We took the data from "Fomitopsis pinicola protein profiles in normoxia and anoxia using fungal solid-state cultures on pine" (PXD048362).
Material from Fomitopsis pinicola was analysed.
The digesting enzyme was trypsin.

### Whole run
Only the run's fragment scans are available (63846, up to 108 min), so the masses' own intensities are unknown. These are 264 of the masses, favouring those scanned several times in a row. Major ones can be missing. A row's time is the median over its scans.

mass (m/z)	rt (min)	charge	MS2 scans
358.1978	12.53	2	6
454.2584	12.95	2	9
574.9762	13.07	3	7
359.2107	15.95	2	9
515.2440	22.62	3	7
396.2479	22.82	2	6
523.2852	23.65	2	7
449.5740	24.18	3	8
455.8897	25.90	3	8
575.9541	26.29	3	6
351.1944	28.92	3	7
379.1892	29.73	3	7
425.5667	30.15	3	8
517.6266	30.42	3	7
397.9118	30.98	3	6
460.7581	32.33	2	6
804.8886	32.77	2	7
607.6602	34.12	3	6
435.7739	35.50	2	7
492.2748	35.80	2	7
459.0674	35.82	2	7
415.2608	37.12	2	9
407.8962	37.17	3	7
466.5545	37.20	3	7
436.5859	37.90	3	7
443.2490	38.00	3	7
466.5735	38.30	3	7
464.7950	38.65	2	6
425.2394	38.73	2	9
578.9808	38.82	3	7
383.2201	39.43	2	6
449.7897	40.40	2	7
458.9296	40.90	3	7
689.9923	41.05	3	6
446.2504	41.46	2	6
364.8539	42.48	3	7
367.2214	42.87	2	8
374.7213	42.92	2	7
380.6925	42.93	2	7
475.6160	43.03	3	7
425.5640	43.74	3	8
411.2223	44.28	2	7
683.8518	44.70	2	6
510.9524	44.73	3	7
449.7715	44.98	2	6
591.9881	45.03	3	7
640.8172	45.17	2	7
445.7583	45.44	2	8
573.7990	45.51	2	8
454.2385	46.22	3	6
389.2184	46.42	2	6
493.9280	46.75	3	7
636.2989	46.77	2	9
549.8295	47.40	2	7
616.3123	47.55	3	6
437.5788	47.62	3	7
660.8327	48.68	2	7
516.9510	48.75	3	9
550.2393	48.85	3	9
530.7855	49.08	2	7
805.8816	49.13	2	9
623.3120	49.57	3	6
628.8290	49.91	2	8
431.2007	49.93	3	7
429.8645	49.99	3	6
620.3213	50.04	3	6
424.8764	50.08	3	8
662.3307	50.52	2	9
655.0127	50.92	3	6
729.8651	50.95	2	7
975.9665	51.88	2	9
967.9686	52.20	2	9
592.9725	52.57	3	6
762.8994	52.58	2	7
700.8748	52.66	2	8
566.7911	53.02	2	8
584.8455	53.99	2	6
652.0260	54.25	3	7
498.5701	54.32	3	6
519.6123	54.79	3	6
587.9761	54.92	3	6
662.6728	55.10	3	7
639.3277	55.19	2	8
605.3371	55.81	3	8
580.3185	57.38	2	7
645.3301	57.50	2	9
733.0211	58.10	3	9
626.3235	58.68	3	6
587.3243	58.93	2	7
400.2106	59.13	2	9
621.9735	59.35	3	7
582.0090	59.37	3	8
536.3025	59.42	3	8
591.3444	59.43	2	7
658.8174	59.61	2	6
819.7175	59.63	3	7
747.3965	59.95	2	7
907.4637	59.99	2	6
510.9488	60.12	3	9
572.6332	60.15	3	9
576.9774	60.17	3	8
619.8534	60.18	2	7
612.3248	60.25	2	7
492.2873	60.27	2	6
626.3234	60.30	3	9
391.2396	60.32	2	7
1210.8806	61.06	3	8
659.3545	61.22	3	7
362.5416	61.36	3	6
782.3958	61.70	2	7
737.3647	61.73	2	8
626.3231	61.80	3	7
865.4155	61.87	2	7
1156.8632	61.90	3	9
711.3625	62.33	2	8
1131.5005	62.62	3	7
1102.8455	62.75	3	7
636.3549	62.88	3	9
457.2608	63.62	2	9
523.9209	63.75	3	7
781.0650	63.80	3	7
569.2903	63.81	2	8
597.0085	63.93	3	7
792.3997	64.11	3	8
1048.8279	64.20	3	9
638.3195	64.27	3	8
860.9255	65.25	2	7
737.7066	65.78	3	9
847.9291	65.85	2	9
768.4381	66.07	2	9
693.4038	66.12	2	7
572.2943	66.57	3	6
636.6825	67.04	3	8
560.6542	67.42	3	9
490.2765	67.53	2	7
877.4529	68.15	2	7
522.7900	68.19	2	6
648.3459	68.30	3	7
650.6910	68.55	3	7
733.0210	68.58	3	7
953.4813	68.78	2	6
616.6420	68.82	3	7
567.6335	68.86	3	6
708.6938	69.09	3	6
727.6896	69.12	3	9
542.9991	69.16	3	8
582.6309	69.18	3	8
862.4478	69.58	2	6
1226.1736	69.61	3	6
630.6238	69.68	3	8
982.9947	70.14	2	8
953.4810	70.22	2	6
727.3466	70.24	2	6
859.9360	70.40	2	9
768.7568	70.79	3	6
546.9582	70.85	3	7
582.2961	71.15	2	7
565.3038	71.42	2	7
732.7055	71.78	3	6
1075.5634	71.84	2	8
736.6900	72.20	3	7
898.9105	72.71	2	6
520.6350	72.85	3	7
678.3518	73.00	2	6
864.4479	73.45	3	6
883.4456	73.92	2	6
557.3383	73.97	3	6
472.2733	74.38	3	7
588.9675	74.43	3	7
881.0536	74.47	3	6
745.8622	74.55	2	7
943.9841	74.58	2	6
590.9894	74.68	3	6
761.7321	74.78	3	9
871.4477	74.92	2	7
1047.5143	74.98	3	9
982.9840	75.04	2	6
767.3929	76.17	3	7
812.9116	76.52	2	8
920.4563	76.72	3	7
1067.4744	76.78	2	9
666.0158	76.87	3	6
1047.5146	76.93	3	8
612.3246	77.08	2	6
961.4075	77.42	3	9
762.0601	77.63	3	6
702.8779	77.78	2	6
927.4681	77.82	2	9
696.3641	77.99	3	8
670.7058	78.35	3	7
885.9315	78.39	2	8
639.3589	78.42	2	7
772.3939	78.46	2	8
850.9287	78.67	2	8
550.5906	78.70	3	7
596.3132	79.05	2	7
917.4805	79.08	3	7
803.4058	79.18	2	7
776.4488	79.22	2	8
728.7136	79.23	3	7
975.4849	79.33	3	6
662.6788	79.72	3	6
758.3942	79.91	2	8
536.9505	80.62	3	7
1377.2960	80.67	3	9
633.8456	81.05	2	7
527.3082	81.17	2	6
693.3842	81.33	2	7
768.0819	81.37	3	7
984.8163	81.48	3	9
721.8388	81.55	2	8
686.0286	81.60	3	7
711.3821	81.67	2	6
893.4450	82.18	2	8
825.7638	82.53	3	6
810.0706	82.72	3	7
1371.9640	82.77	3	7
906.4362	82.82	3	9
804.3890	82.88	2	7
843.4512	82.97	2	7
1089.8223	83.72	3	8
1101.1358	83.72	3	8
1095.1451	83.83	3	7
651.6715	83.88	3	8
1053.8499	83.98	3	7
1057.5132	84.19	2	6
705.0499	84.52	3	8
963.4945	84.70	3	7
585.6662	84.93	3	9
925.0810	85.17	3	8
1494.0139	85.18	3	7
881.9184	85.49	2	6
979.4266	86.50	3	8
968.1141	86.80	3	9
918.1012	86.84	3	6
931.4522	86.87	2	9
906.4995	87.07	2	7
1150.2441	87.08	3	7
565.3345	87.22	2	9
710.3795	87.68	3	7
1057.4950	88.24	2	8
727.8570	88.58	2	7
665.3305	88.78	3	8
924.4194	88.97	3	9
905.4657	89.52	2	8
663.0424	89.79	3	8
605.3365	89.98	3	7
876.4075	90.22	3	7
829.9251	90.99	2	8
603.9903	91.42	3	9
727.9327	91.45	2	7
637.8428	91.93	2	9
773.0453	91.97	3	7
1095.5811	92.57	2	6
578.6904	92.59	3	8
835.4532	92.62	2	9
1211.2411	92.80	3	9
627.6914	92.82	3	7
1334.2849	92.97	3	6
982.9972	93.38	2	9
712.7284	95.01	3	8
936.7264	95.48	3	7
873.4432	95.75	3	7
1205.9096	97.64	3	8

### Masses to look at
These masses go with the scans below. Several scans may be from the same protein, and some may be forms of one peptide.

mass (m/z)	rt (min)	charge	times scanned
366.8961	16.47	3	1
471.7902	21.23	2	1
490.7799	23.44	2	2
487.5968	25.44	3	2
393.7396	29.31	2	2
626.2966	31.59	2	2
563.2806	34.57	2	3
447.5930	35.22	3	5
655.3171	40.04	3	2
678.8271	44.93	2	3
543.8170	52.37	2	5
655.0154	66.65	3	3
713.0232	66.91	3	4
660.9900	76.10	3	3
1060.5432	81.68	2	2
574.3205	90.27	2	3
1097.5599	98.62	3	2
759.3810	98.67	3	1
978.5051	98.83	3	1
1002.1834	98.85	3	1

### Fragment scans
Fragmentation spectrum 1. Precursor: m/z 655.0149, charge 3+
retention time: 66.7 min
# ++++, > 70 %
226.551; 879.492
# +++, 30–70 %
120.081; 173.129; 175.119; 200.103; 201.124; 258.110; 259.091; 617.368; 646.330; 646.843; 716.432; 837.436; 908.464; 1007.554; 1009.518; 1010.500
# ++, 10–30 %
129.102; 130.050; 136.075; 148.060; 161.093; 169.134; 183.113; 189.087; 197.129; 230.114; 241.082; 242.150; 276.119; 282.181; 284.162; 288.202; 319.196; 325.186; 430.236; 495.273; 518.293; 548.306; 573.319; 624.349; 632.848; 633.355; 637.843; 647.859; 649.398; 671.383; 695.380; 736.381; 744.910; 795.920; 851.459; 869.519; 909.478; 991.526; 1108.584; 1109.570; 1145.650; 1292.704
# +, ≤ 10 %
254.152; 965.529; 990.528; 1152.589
Proposed sequence: RLTGKDVVFEFPVQAQE
Estimated confidence: very strong
What each peak is: 120.081 immonium F, 130.050 y1-H2O, 148.060 y1, 258.110 y2-H2O, 259.091 y2-NH3, 276.119 y2, 325.186 int(PVQ), 573.319 b10^2, 637.843 b11-H2O^2, 671.383 b6, 695.380 b12^2, 744.910 b13^2, 869.519 b8, 1292.704 b11

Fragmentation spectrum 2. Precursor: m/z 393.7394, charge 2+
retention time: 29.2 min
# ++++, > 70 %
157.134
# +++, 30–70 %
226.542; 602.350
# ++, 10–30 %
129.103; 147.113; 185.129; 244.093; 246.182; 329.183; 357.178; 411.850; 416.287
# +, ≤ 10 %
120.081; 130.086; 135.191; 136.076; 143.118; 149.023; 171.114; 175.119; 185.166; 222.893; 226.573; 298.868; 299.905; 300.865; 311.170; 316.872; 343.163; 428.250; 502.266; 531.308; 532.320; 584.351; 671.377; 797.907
Proposed sequence: AIADGLVK
Estimated confidence: weak
Next best: AIADGIVK - weak
What each peak is for the first candidate: 129.103 y1-H2O, 130.086 y1-NH3, 143.118 int(GL-CO), 147.113 y1, 157.134 a2, 171.114 int(GL), 185.129 b2, 244.093 int(ADG), 246.182 y2, 357.178 int(IADG), 416.287 y4, 602.350 y6

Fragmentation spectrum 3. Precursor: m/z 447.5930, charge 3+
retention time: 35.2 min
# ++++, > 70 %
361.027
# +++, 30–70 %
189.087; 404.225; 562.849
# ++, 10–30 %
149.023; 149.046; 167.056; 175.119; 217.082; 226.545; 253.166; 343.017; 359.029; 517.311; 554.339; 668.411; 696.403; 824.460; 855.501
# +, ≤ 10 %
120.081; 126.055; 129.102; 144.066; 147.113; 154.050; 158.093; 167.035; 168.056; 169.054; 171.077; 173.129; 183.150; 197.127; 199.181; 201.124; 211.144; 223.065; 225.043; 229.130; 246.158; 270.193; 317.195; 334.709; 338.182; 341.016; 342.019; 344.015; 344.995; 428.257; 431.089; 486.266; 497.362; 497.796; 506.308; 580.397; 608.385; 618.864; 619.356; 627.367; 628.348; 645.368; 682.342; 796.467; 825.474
Proposed sequence: SELRPLQISAAR
Estimated confidence: very strong
What each peak is: 158.093 y1-NH3, 173.129 int(IS-CO), 175.119 y1, 183.150 int(PL-CO), 189.087 a2, 201.124 int(IS), 211.144 int(PL), 217.082 b2, 229.130 y2-NH3, 246.158 y2, 270.193 int(LR), 317.195 y3, 404.225 y4, 428.257 y8^2, 486.266 b4, 497.796 y9-NH3^2, 506.308 y9^2, 517.311 y5, 554.339 y10-NH3^2, 562.849 y10^2, 618.864 y11-NH3^2, 627.367 y11^2, 628.348 y6-NH3, 645.368 y6, 668.411 a6, 696.403 b6, 796.467 a7, 824.460 b7, 855.501 y8

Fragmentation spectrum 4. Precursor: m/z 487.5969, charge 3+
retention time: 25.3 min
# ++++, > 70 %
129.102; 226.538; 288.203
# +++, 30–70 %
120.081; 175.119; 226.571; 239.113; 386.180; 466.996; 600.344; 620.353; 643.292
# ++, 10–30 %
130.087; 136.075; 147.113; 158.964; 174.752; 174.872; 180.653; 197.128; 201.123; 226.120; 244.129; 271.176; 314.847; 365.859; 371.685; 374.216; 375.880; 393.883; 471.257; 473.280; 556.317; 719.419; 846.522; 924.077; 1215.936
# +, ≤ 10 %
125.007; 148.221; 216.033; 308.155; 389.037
Proposed sequence: FSDRHVVFVAQR
Estimated confidence: very strong
What each peak is: 120.081 immonium F, 175.119 y1, 371.685 b6^2, 374.216 y3, 473.280 y4, 556.317 y9^2, 620.353 y5, 643.292 b5, 719.419 y6

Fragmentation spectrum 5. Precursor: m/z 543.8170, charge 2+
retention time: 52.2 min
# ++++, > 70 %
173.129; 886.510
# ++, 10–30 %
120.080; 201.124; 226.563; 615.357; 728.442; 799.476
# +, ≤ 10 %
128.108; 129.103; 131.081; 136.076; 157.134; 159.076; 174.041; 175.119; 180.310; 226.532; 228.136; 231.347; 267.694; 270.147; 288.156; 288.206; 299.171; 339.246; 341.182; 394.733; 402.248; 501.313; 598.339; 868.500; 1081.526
Proposed sequence: SISALNVNLR
Estimated confidence: very strong
What each peak is: 131.081 int(SA-CO), 159.076 int(SA), 173.129 a2, 175.119 y1, 201.124 b2, 228.136 int(LN), 270.147 b3-H2O, 288.156 b3, 288.206 y2, 299.171 int(ALN), 341.182 b4-H2O, 402.248 y3, 501.313 y4, 598.339 y5-NH3, 615.357 y5, 728.442 y6, 799.476 y7, 868.500 y8-H2O, 886.510 y8

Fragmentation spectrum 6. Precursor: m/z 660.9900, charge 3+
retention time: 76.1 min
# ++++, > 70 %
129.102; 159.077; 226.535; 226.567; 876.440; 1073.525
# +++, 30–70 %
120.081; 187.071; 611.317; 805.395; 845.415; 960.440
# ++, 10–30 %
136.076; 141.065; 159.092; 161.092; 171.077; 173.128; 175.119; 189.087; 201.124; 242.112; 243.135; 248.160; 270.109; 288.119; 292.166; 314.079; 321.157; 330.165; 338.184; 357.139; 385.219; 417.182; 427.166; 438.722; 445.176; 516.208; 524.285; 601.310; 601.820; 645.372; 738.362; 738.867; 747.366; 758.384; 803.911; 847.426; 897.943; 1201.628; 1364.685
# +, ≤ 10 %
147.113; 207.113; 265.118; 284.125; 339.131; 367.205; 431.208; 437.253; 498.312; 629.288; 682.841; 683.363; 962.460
Proposed sequence: DATSLEYKLDSFSSVYR
Estimated confidence: very strong
What each peak is: 120.081 immonium F, 136.076 immonium Y, 159.077 a2, 161.092 int(TS-CO), 171.077 int(TS-H2O), 173.128 int(SL-CO), 175.119 y1, 187.071 b2, 189.087 int(TS), 201.124 int(SL), 243.135 int(LE), 270.109 b3-H2O, 288.119 b3, 292.166 int(YK), 321.157 y2-NH3, 330.165 int(SLE), 338.184 y2, 357.139 b4-H2O, 437.253 y3, 524.285 y4, 601.310 y10^2, 611.317 y5, 682.841 y11^2, 738.362 y12-H2O^2, 738.867 y12-NH3^2, 747.366 y12^2, 758.384 y6, 803.911 y13^2, 845.415 y7, 847.426 y14^2, 897.943 y15^2, 960.440 y8, 1073.525 y9, 1201.628 y10, 1364.685 y11

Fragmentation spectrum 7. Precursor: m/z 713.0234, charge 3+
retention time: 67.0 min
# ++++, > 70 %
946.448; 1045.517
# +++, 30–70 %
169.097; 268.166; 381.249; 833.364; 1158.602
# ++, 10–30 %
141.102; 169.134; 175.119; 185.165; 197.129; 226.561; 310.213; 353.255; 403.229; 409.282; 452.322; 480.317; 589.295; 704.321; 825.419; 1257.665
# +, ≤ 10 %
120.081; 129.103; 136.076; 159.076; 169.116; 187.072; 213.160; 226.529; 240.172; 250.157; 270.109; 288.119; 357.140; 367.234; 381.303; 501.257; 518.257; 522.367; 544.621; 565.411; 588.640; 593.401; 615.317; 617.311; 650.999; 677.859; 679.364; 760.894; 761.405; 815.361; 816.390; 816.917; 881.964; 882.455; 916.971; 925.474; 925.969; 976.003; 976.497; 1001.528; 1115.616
Compared with scan 6, the neutral mass is about 156.10 Da heavier. The peaks in common include that scan's b2, b3 and y1. Moved by the same mass, divided by the ion's charge: scan 6's y7 to 1001.528 (y8 here), y10^2 to 679.364 (y11^2 here), y11^2 to 760.894 (y12^2 here), y12^2 to 825.419 (y13^2 here), y13^2 to 881.964 (y14^2 here).
Proposed sequence: DATSLEYKLDSFSSVYRR
Estimated confidence: strong
What each peak is: 120.081 immonium F, 136.076 immonium Y, 159.076 a2, 175.119 y1, 187.072 b2, 270.109 b3-H2O, 288.119 b3, 357.140 b4-H2O, 501.257 y8^2, 615.317 y10^2, 650.999 y16^3, 679.364 y11^2, 760.894 y12^2, 816.917 y13-NH3^2, 825.419 y13^2, 881.964 y14^2, 916.971 y15-NH3^2, 925.474 y15^2, 925.969 y15^2 13C, 976.003 y16^2, 976.497 y16^2 13C, 1001.528 y8

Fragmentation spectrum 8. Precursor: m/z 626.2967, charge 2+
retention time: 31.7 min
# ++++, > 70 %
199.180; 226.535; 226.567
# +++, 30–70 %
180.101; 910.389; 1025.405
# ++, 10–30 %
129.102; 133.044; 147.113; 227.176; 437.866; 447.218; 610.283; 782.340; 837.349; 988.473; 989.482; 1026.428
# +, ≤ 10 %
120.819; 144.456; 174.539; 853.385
Proposed sequence: LLDGAGDYGNEK
Estimated confidence: very strong
What each peak is: 129.102 y1-H2O, 147.113 y1, 199.180 a2, 227.176 b2, 447.218 y4, 610.283 y5, 782.340 y7, 853.385 y8, 910.389 y9, 1025.405 y10

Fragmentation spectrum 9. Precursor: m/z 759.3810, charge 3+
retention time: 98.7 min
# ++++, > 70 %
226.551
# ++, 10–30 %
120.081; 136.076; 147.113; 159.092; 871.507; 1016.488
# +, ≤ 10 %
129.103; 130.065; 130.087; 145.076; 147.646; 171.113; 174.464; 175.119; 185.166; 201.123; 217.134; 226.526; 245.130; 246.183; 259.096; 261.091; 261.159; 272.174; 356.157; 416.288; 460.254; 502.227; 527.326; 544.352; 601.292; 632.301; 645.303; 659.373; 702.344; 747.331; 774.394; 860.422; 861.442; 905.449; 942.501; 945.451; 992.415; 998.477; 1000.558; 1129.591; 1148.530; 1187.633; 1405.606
Proposed sequence: VPFQETWGAMEELVDQGLVK
Estimated confidence: very strong
What each peak is: 120.081 immonium F, 129.103 y1-H2O, 130.087 y1-NH3, 147.113 y1, 159.092 immonium W, 246.183 y2, 416.288 y4, 502.227 int(PFQE), 527.326 y5-NH3, 544.352 y5, 601.292 b5, 659.373 y6, 702.344 b6, 945.451 b8, 998.477 b9-H2O, 1000.558 y9, 1016.488 b9, 1129.591 y10, 1405.606 b12

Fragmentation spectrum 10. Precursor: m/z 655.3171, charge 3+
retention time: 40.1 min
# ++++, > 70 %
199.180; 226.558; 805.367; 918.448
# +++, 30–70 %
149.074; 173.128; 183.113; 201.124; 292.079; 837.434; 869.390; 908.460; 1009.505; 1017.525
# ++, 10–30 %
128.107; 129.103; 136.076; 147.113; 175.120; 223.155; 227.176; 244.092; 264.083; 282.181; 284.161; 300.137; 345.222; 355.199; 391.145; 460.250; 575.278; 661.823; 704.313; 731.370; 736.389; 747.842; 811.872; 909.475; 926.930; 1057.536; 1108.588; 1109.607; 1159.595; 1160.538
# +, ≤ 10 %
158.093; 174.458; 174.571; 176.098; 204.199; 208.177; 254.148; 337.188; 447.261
Proposed sequence: LLDGAGDYGNEKEAGEGLR
Estimated confidence: strong
What each peak is: 136.076 immonium Y, 158.093 y1-NH3, 175.120 y1, 199.180 a2, 227.176 b2, 244.092 int(DGA), 345.222 y3, 661.823 y12^2, 731.370 y7, 747.842 y14^2, 805.367 b8, 811.872 y16^2, 869.390 y17^2
Likely co-fragmented peptide: MC[Carbamidomethyl]VITEDGVER, charge 2, m/z 654.80; its peaks: 292.079 b2, 391.145 b3, 460.250 y4, 575.278 y5, 918.448 y8, 1017.525 y9

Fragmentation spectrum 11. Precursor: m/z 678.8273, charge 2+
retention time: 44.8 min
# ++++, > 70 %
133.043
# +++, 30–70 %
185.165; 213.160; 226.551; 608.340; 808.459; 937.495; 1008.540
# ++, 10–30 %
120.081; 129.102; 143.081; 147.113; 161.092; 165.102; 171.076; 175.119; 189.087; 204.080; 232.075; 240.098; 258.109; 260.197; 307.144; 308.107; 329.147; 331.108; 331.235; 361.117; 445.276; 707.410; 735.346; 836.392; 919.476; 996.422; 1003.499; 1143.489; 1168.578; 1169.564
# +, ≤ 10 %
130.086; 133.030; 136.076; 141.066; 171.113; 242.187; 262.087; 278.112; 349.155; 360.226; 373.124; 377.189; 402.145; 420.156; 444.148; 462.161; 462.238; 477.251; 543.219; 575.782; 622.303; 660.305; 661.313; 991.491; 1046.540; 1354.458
Proposed sequence: STC[Carbamidomethyl]AETVYNAIK
Estimated confidence: very strong
What each peak is: 129.102 y1-H2O, 130.086 y1-NH3, 133.043 immonium C(cam), 136.076 immonium Y, 147.113 y1, 161.092 a2, 171.076 b2-H2O, 189.087 b2, 242.187 y2-H2O, 260.197 y2, 331.108 b3-H2O, 331.235 y3, 361.117 int(C[Carbamidomethyl]AE), 402.145 b4-H2O, 420.156 b4, 445.276 y4, 462.238 int(YNAI), 575.782 y10-H2O^2, 608.340 y5, 707.410 y6, 808.459 y7, 937.495 y8, 1008.540 y9, 1168.578 y10

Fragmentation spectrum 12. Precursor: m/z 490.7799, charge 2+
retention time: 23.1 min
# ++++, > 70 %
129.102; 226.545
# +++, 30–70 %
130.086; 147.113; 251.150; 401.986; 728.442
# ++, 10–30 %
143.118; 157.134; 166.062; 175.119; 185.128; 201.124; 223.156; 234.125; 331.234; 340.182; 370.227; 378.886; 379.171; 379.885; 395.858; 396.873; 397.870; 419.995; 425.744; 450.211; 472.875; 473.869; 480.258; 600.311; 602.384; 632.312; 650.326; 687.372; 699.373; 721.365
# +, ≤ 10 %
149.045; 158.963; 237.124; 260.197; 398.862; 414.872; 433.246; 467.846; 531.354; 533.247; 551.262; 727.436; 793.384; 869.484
Proposed sequence: [Acetyl]-AQHATVALK
Estimated confidence: very strong
What each peak is: 129.102 y1-H2O, 130.086 y1-NH3, 147.113 y1, 260.197 y2, 331.234 y3, 370.227 y7^2, 379.171 b3, 425.744 y8-NH3^2, 450.211 b4, 531.354 y5, 533.247 b5-H2O, 551.262 b5, 602.384 y6, 632.312 b6-H2O, 650.326 b6, 721.365 b7

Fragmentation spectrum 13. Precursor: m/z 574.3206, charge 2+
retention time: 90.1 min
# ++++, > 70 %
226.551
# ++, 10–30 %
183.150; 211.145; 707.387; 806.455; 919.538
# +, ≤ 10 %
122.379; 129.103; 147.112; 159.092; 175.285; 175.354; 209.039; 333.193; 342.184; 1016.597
Proposed sequence: MPLVGFGLWK
Estimated confidence: very strong
What each peak is: 129.103 y1-H2O, 147.112 y1, 159.092 immonium W, 333.193 y2, 342.184 b3, 707.387 y6, 806.455 y7, 919.538 y8, 1016.597 y9

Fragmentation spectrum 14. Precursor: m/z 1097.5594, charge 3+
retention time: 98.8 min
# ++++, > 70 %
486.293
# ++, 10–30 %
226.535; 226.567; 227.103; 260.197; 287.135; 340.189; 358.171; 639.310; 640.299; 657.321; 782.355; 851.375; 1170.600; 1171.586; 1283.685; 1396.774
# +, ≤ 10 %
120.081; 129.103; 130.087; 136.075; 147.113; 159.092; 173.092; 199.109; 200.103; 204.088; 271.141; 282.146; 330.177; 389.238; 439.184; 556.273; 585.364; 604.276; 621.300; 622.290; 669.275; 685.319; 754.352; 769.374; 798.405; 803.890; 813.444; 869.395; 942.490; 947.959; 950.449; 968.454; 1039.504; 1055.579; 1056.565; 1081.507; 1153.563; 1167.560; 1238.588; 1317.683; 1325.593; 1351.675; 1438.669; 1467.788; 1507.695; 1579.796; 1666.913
Proposed sequence: TANAPTTPPDETEISVAQAIIDLENNVPELK
Estimated confidence: very strong
What each peak is: 129.103 y1-H2O, 130.087 y1-NH3, 147.113 y1, 173.092 b2, 199.109 int(PT), 200.103 int(AQ), 227.103 int(PE), 260.197 y2, 271.141 int(AQA), 287.135 b3, 330.177 a4, 340.189 int(PEL), 358.171 b4, 389.238 y3, 439.184 int(PPDE), 486.293 y4, 556.273 b6, 585.364 y5, 639.310 b7-H2O, 640.299 b7-NH3, 657.321 b7, 669.275 int(PPDETE), 813.444 y7, 942.490 y8, 1055.579 y9, 1153.563 y10-NH3, 1170.600 y10, 1283.685 y11, 1317.683 y24^2, 1325.593 b13, 1396.774 y12, 1438.669 b14, 1507.695 b15-H2O, 1666.913 y15

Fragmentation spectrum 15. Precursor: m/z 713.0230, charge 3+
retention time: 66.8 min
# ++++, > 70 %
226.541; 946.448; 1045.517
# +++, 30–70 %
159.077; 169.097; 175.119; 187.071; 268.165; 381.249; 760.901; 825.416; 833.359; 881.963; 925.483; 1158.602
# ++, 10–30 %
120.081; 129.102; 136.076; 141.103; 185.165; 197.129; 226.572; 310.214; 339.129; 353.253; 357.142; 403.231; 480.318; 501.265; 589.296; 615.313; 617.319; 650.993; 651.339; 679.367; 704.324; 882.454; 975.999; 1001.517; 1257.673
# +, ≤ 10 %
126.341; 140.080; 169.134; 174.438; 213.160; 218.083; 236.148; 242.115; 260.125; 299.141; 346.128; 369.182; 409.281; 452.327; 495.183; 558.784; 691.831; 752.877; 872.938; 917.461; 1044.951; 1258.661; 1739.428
The same precursor as scan 7 and at about the same time. The peaks in common include scan 7's y8^2, y10^2, y11^2, y12^2, y13^2, y14^2, y15^2 and y16^2.
Proposed sequence: DATSLEYKLDSFSSVYRR
Estimated confidence: very strong
What each peak is: 120.081 immonium F, 136.076 immonium Y, 159.077 a2, 175.119 y1, 187.071 b2, 260.125 a3, 357.142 b4-H2O, 501.265 y8^2, 558.784 y9^2, 615.313 y10^2, 617.319 y15^3, 679.367 y11^2, 760.901 y12^2, 825.416 y13^2, 872.938 y14-H2O^2, 881.963 y14^2, 925.483 y15^2, 975.999 y16^2, 1001.517 y8

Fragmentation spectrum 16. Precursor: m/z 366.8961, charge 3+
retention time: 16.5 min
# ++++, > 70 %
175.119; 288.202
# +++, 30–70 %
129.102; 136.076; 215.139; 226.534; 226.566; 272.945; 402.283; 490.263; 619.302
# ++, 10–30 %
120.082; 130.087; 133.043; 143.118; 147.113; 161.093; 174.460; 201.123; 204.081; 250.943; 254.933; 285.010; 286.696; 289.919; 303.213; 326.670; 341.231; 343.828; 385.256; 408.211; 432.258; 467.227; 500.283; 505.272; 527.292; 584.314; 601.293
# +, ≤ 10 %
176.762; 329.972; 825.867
Proposed sequence: RAIADGLVKR
Estimated confidence: weak
Next best: RAIADGIVKR - weak
What each peak is for the first candidate: 175.119 y1, 286.696 y5^2, 303.213 y2, 341.231 b3, 385.256 y3-NH3, 402.283 y3, 527.292 b5, 584.314 b6

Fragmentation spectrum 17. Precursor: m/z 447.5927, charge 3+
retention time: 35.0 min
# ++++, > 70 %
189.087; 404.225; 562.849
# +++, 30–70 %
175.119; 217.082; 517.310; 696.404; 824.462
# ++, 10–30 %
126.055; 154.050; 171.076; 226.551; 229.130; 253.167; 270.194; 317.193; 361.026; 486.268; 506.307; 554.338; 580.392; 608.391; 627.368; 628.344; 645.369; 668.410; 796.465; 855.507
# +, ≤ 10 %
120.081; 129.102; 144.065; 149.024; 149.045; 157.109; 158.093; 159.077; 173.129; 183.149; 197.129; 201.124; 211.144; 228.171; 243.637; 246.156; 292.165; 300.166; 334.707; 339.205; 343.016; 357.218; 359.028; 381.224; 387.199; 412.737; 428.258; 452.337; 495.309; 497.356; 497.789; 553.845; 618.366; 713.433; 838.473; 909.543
The same precursor as scan 3 and at about the same time. The peaks in common include that scan's y4, y5, y6, y8, y8^2, y9^2, y10^2 and y11^2.
Proposed sequence: SELRPLQISAAR
Estimated confidence: very strong
What each peak is: 157.109 y1-H2O, 158.093 y1-NH3, 159.077 int(SA), 173.129 int(IS-CO), 175.119 y1, 183.149 int(PL-CO), 189.087 a2, 201.124 int(IS), 211.144 int(PL), 217.082 b2, 229.130 y2-NH3, 243.637 b4^2, 246.156 y2, 270.194 int(LR), 292.165 b5^2, 300.166 y3-NH3, 317.193 y3, 339.205 int(PLQ), 387.199 y4-NH3, 404.225 y4, 412.737 b7^2, 428.258 y8^2, 486.268 b4, 497.789 y9-NH3^2, 506.307 y9^2, 517.310 y5, 553.845 y10-H2O^2, 554.338 y10-NH3^2, 562.849 y10^2, 618.366 y11-H2O^2, 627.368 y11^2, 628.344 y6-NH3, 645.369 y6, 668.410 a6, 696.404 b6, 796.465 a7, 824.462 b7, 838.473 y8-NH3, 855.507 y8

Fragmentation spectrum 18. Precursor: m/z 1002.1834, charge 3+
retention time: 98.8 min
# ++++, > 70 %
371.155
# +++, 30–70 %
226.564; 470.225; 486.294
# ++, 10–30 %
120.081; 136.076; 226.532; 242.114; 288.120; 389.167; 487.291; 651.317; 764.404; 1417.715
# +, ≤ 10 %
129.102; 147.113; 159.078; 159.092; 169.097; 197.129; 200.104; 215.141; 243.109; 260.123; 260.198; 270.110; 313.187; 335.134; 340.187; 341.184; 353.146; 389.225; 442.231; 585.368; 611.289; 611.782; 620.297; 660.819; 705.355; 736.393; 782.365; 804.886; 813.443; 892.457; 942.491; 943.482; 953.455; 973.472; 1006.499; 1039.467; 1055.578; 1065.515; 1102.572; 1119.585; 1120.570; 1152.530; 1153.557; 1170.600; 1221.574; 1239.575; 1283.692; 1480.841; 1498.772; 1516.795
Relative to scan 14, this peptide measures about 286.13 Da lighter. Recurring here: scan 14's y2, y4, y5, y7, y8, y9, y10 and y11. Shifted by that mass: scan 14's b13 to 1039.467 (b10 here), b14 to 1152.530 (b11 here).
Proposed sequence: APTTPPDETEISVAQAIIDLENNVPELK
Estimated confidence: strong
What each peak is: 129.102 y1-H2O, 147.113 y1, 169.097 b2, 260.198 y2, 313.187 int(QAI), 340.187 int(PEL), 486.294 y4, 585.368 y5, 813.443 y7, 942.491 y8, 1039.467 b10, 1055.578 y9, 1152.530 b11, 1153.557 y10-NH3, 1170.600 y10, 1221.574 b12-H2O, 1239.575 b12, 1283.692 y11

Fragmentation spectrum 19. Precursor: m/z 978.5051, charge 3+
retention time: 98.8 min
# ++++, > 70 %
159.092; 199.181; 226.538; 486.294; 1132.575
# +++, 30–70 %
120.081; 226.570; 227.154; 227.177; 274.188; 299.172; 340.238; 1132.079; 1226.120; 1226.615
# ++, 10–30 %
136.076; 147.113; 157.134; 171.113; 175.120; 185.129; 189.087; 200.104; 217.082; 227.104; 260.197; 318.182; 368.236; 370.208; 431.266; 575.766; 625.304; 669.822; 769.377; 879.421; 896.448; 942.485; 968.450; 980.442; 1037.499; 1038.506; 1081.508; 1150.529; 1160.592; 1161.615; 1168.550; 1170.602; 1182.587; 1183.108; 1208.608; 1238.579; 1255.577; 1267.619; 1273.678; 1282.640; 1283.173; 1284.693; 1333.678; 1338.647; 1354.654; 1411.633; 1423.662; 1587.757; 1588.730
Relative to scan 18, this peptide measures about 71.03 Da lighter. Shared peaks include that scan's y1, y2, y4, y8 and y10. Moved by the same mass: scan 18's b11 to 1081.508 (b10 here), b12 to 1168.550 (b11 here).
Proposed sequence: PTTPPDETEISVAQAIIDLENNVPELK
Estimated confidence: strong
What each peak is: 147.113 y1, 171.113 a2, 260.197 y2, 486.294 y4, 942.485 y8, 1081.508 b10, 1150.529 b11-H2O, 1168.550 b11, 1170.602 y10, 1267.619 b12, 1338.647 b13

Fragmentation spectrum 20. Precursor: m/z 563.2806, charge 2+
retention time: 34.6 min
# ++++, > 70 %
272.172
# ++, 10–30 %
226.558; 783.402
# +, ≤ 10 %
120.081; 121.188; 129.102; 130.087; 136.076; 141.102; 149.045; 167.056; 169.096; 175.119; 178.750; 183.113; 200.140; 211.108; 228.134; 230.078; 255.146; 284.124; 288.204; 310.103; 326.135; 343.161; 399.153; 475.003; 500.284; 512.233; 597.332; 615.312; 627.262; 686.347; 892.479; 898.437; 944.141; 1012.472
Proposed sequence: LNDPADIDPR
Estimated confidence: very strong
What each peak is: 141.102 int(PA-CO), 169.096 int(PA), 175.119 y1, 200.140 a2, 211.108 b2-NH3, 228.134 b2, 230.078 int(ND), 255.146 y2-NH3, 272.172 y2, 284.124 int(DPA), 326.135 b3-NH3, 343.161 b3, 399.153 int(DPAD), 500.284 y4, 512.233 int(PADID), 615.312 y5, 686.347 y6, 783.402 y7, 1012.472 y9

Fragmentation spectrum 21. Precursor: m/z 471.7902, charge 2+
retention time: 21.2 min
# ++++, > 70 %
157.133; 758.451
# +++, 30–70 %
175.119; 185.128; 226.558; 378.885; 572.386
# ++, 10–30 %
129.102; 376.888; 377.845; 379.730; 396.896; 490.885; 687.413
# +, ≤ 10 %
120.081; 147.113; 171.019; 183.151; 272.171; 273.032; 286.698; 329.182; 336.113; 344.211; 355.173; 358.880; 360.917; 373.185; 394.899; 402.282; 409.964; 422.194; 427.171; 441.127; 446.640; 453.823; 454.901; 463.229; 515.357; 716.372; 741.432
Proposed sequence: AIADGLVKR
Estimated confidence: weak
Next best: AIADGIVKR - weak
What each peak is for the first candidate: 157.133 a2, 175.119 y1, 185.128 b2, 286.698 y5^2, 344.211 y6^2, 379.730 y7^2, 402.282 y3, 572.386 y5, 687.413 y6, 741.432 y7-NH3, 758.451 y7

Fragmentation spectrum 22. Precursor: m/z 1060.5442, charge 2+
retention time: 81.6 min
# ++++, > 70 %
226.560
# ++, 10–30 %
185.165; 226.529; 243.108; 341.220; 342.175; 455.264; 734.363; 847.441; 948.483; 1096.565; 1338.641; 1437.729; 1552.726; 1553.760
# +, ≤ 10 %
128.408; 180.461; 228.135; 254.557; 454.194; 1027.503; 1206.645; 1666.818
Proposed sequence: LVQNLDVDQFTLSEEELK
Estimated confidence: strong
What each peak is: 185.165 a2, 228.135 int(VQ), 243.108 int(QN), 341.220 b3, 342.175 int(VQN), 455.264 b4, 734.363 y6, 847.441 y7, 948.483 y8, 1338.641 y11, 1437.729 y12, 1552.726 y13

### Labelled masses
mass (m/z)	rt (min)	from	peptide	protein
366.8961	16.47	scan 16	RAIADGLVKR (I or L uncertain)	NADP-dependent oxidoreductase domain-containing protein (S8FJB3)
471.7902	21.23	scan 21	AIADGLVKR (I or L uncertain)	NADP-dependent oxidoreductase domain-containing protein (S8FJB3)
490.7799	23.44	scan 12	[Acetyl]-AQHATVALK	NADP-dependent oxidoreductase domain-containing protein (S8FJB3)
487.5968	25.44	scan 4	FSDRHVVFVAQR	Cns1/TTC4 wheel domain-containing protein (S8ECR7)
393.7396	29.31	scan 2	AIADGLVK (I or L uncertain)	NADP-dependent oxidoreductase domain-containing protein (S8FJB3)
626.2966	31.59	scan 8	LLDGAGDYGNEK	NADP-dependent oxidoreductase domain-containing protein (S8FJB3)
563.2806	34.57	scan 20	LNDPADIDPR	NADP-dependent oxidoreductase domain-containing protein (S8FJB3)
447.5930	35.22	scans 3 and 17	SELRPLQISAAR	Cns1/TTC4 wheel domain-containing protein (S8ECR7)
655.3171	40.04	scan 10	LLDGAGDYGNEKEAGEGLR	NADP-dependent oxidoreductase domain-containing protein (S8FJB3)
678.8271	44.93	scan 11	STC[Carbamidomethyl]AETVYNAIK	NADP-dependent oxidoreductase domain-containing protein (S8FJB3)
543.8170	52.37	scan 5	SISALNVNLR	NADP-dependent oxidoreductase domain-containing protein (S8FJB3)
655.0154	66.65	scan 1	RLTGKDVVFEFPVQAQE	Cns1/TTC4 wheel domain-containing protein (S8ECR7)
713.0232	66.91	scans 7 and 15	DATSLEYKLDSFSSVYRR	Cns1/TTC4 wheel domain-containing protein (S8ECR7)
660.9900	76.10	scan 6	DATSLEYKLDSFSSVYR	Cns1/TTC4 wheel domain-containing protein (S8ECR7)
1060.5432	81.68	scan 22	LVQNLDVDQFTLSEEELK	NADP-dependent oxidoreductase domain-containing protein (S8FJB3)
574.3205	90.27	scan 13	MPLVGFGLWK	NADP-dependent oxidoreductase domain-containing protein (S8FJB3)
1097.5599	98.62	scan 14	TANAPTTPPDETEISVAQAIIDLENNVPELK	Cns1/TTC4 wheel domain-containing protein (S8ECR7)
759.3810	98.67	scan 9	VPFQETWGAMEELVDQGLVK	NADP-dependent oxidoreductase domain-containing protein (S8FJB3)
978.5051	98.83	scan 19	PTTPPDETEISVAQAIIDLENNVPELK	Cns1/TTC4 wheel domain-containing protein (S8ECR7)
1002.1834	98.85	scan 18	APTTPPDETEISVAQAIIDLENNVPELK	Cns1/TTC4 wheel domain-containing protein (S8ECR7)

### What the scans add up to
- Scans 1, 3, 4, 6, 7, 14, 15, 17, 18 and 19: 8 peptides of Cns1/TTC4 wheel domain-containing protein (FOMPIDRAFT_151062, S8ECR7, Fomitopsis schrenkii). These scans cover residues 361-403, 441-452 and 514-547 of its 547 residues.
- Scans 2, 5, 8, 9, 10, 11, 12, 13, 16, 20, 21 and 22: 12 peptides of NADP-dependent oxidoreductase domain-containing protein (FOMPIDRAFT_1023202, S8FJB3, Fomitopsis schrenkii). These scans cover residues 2-10, 16-25, 29-40, 45-73, 144-163 and 278-315 of its 320 residues.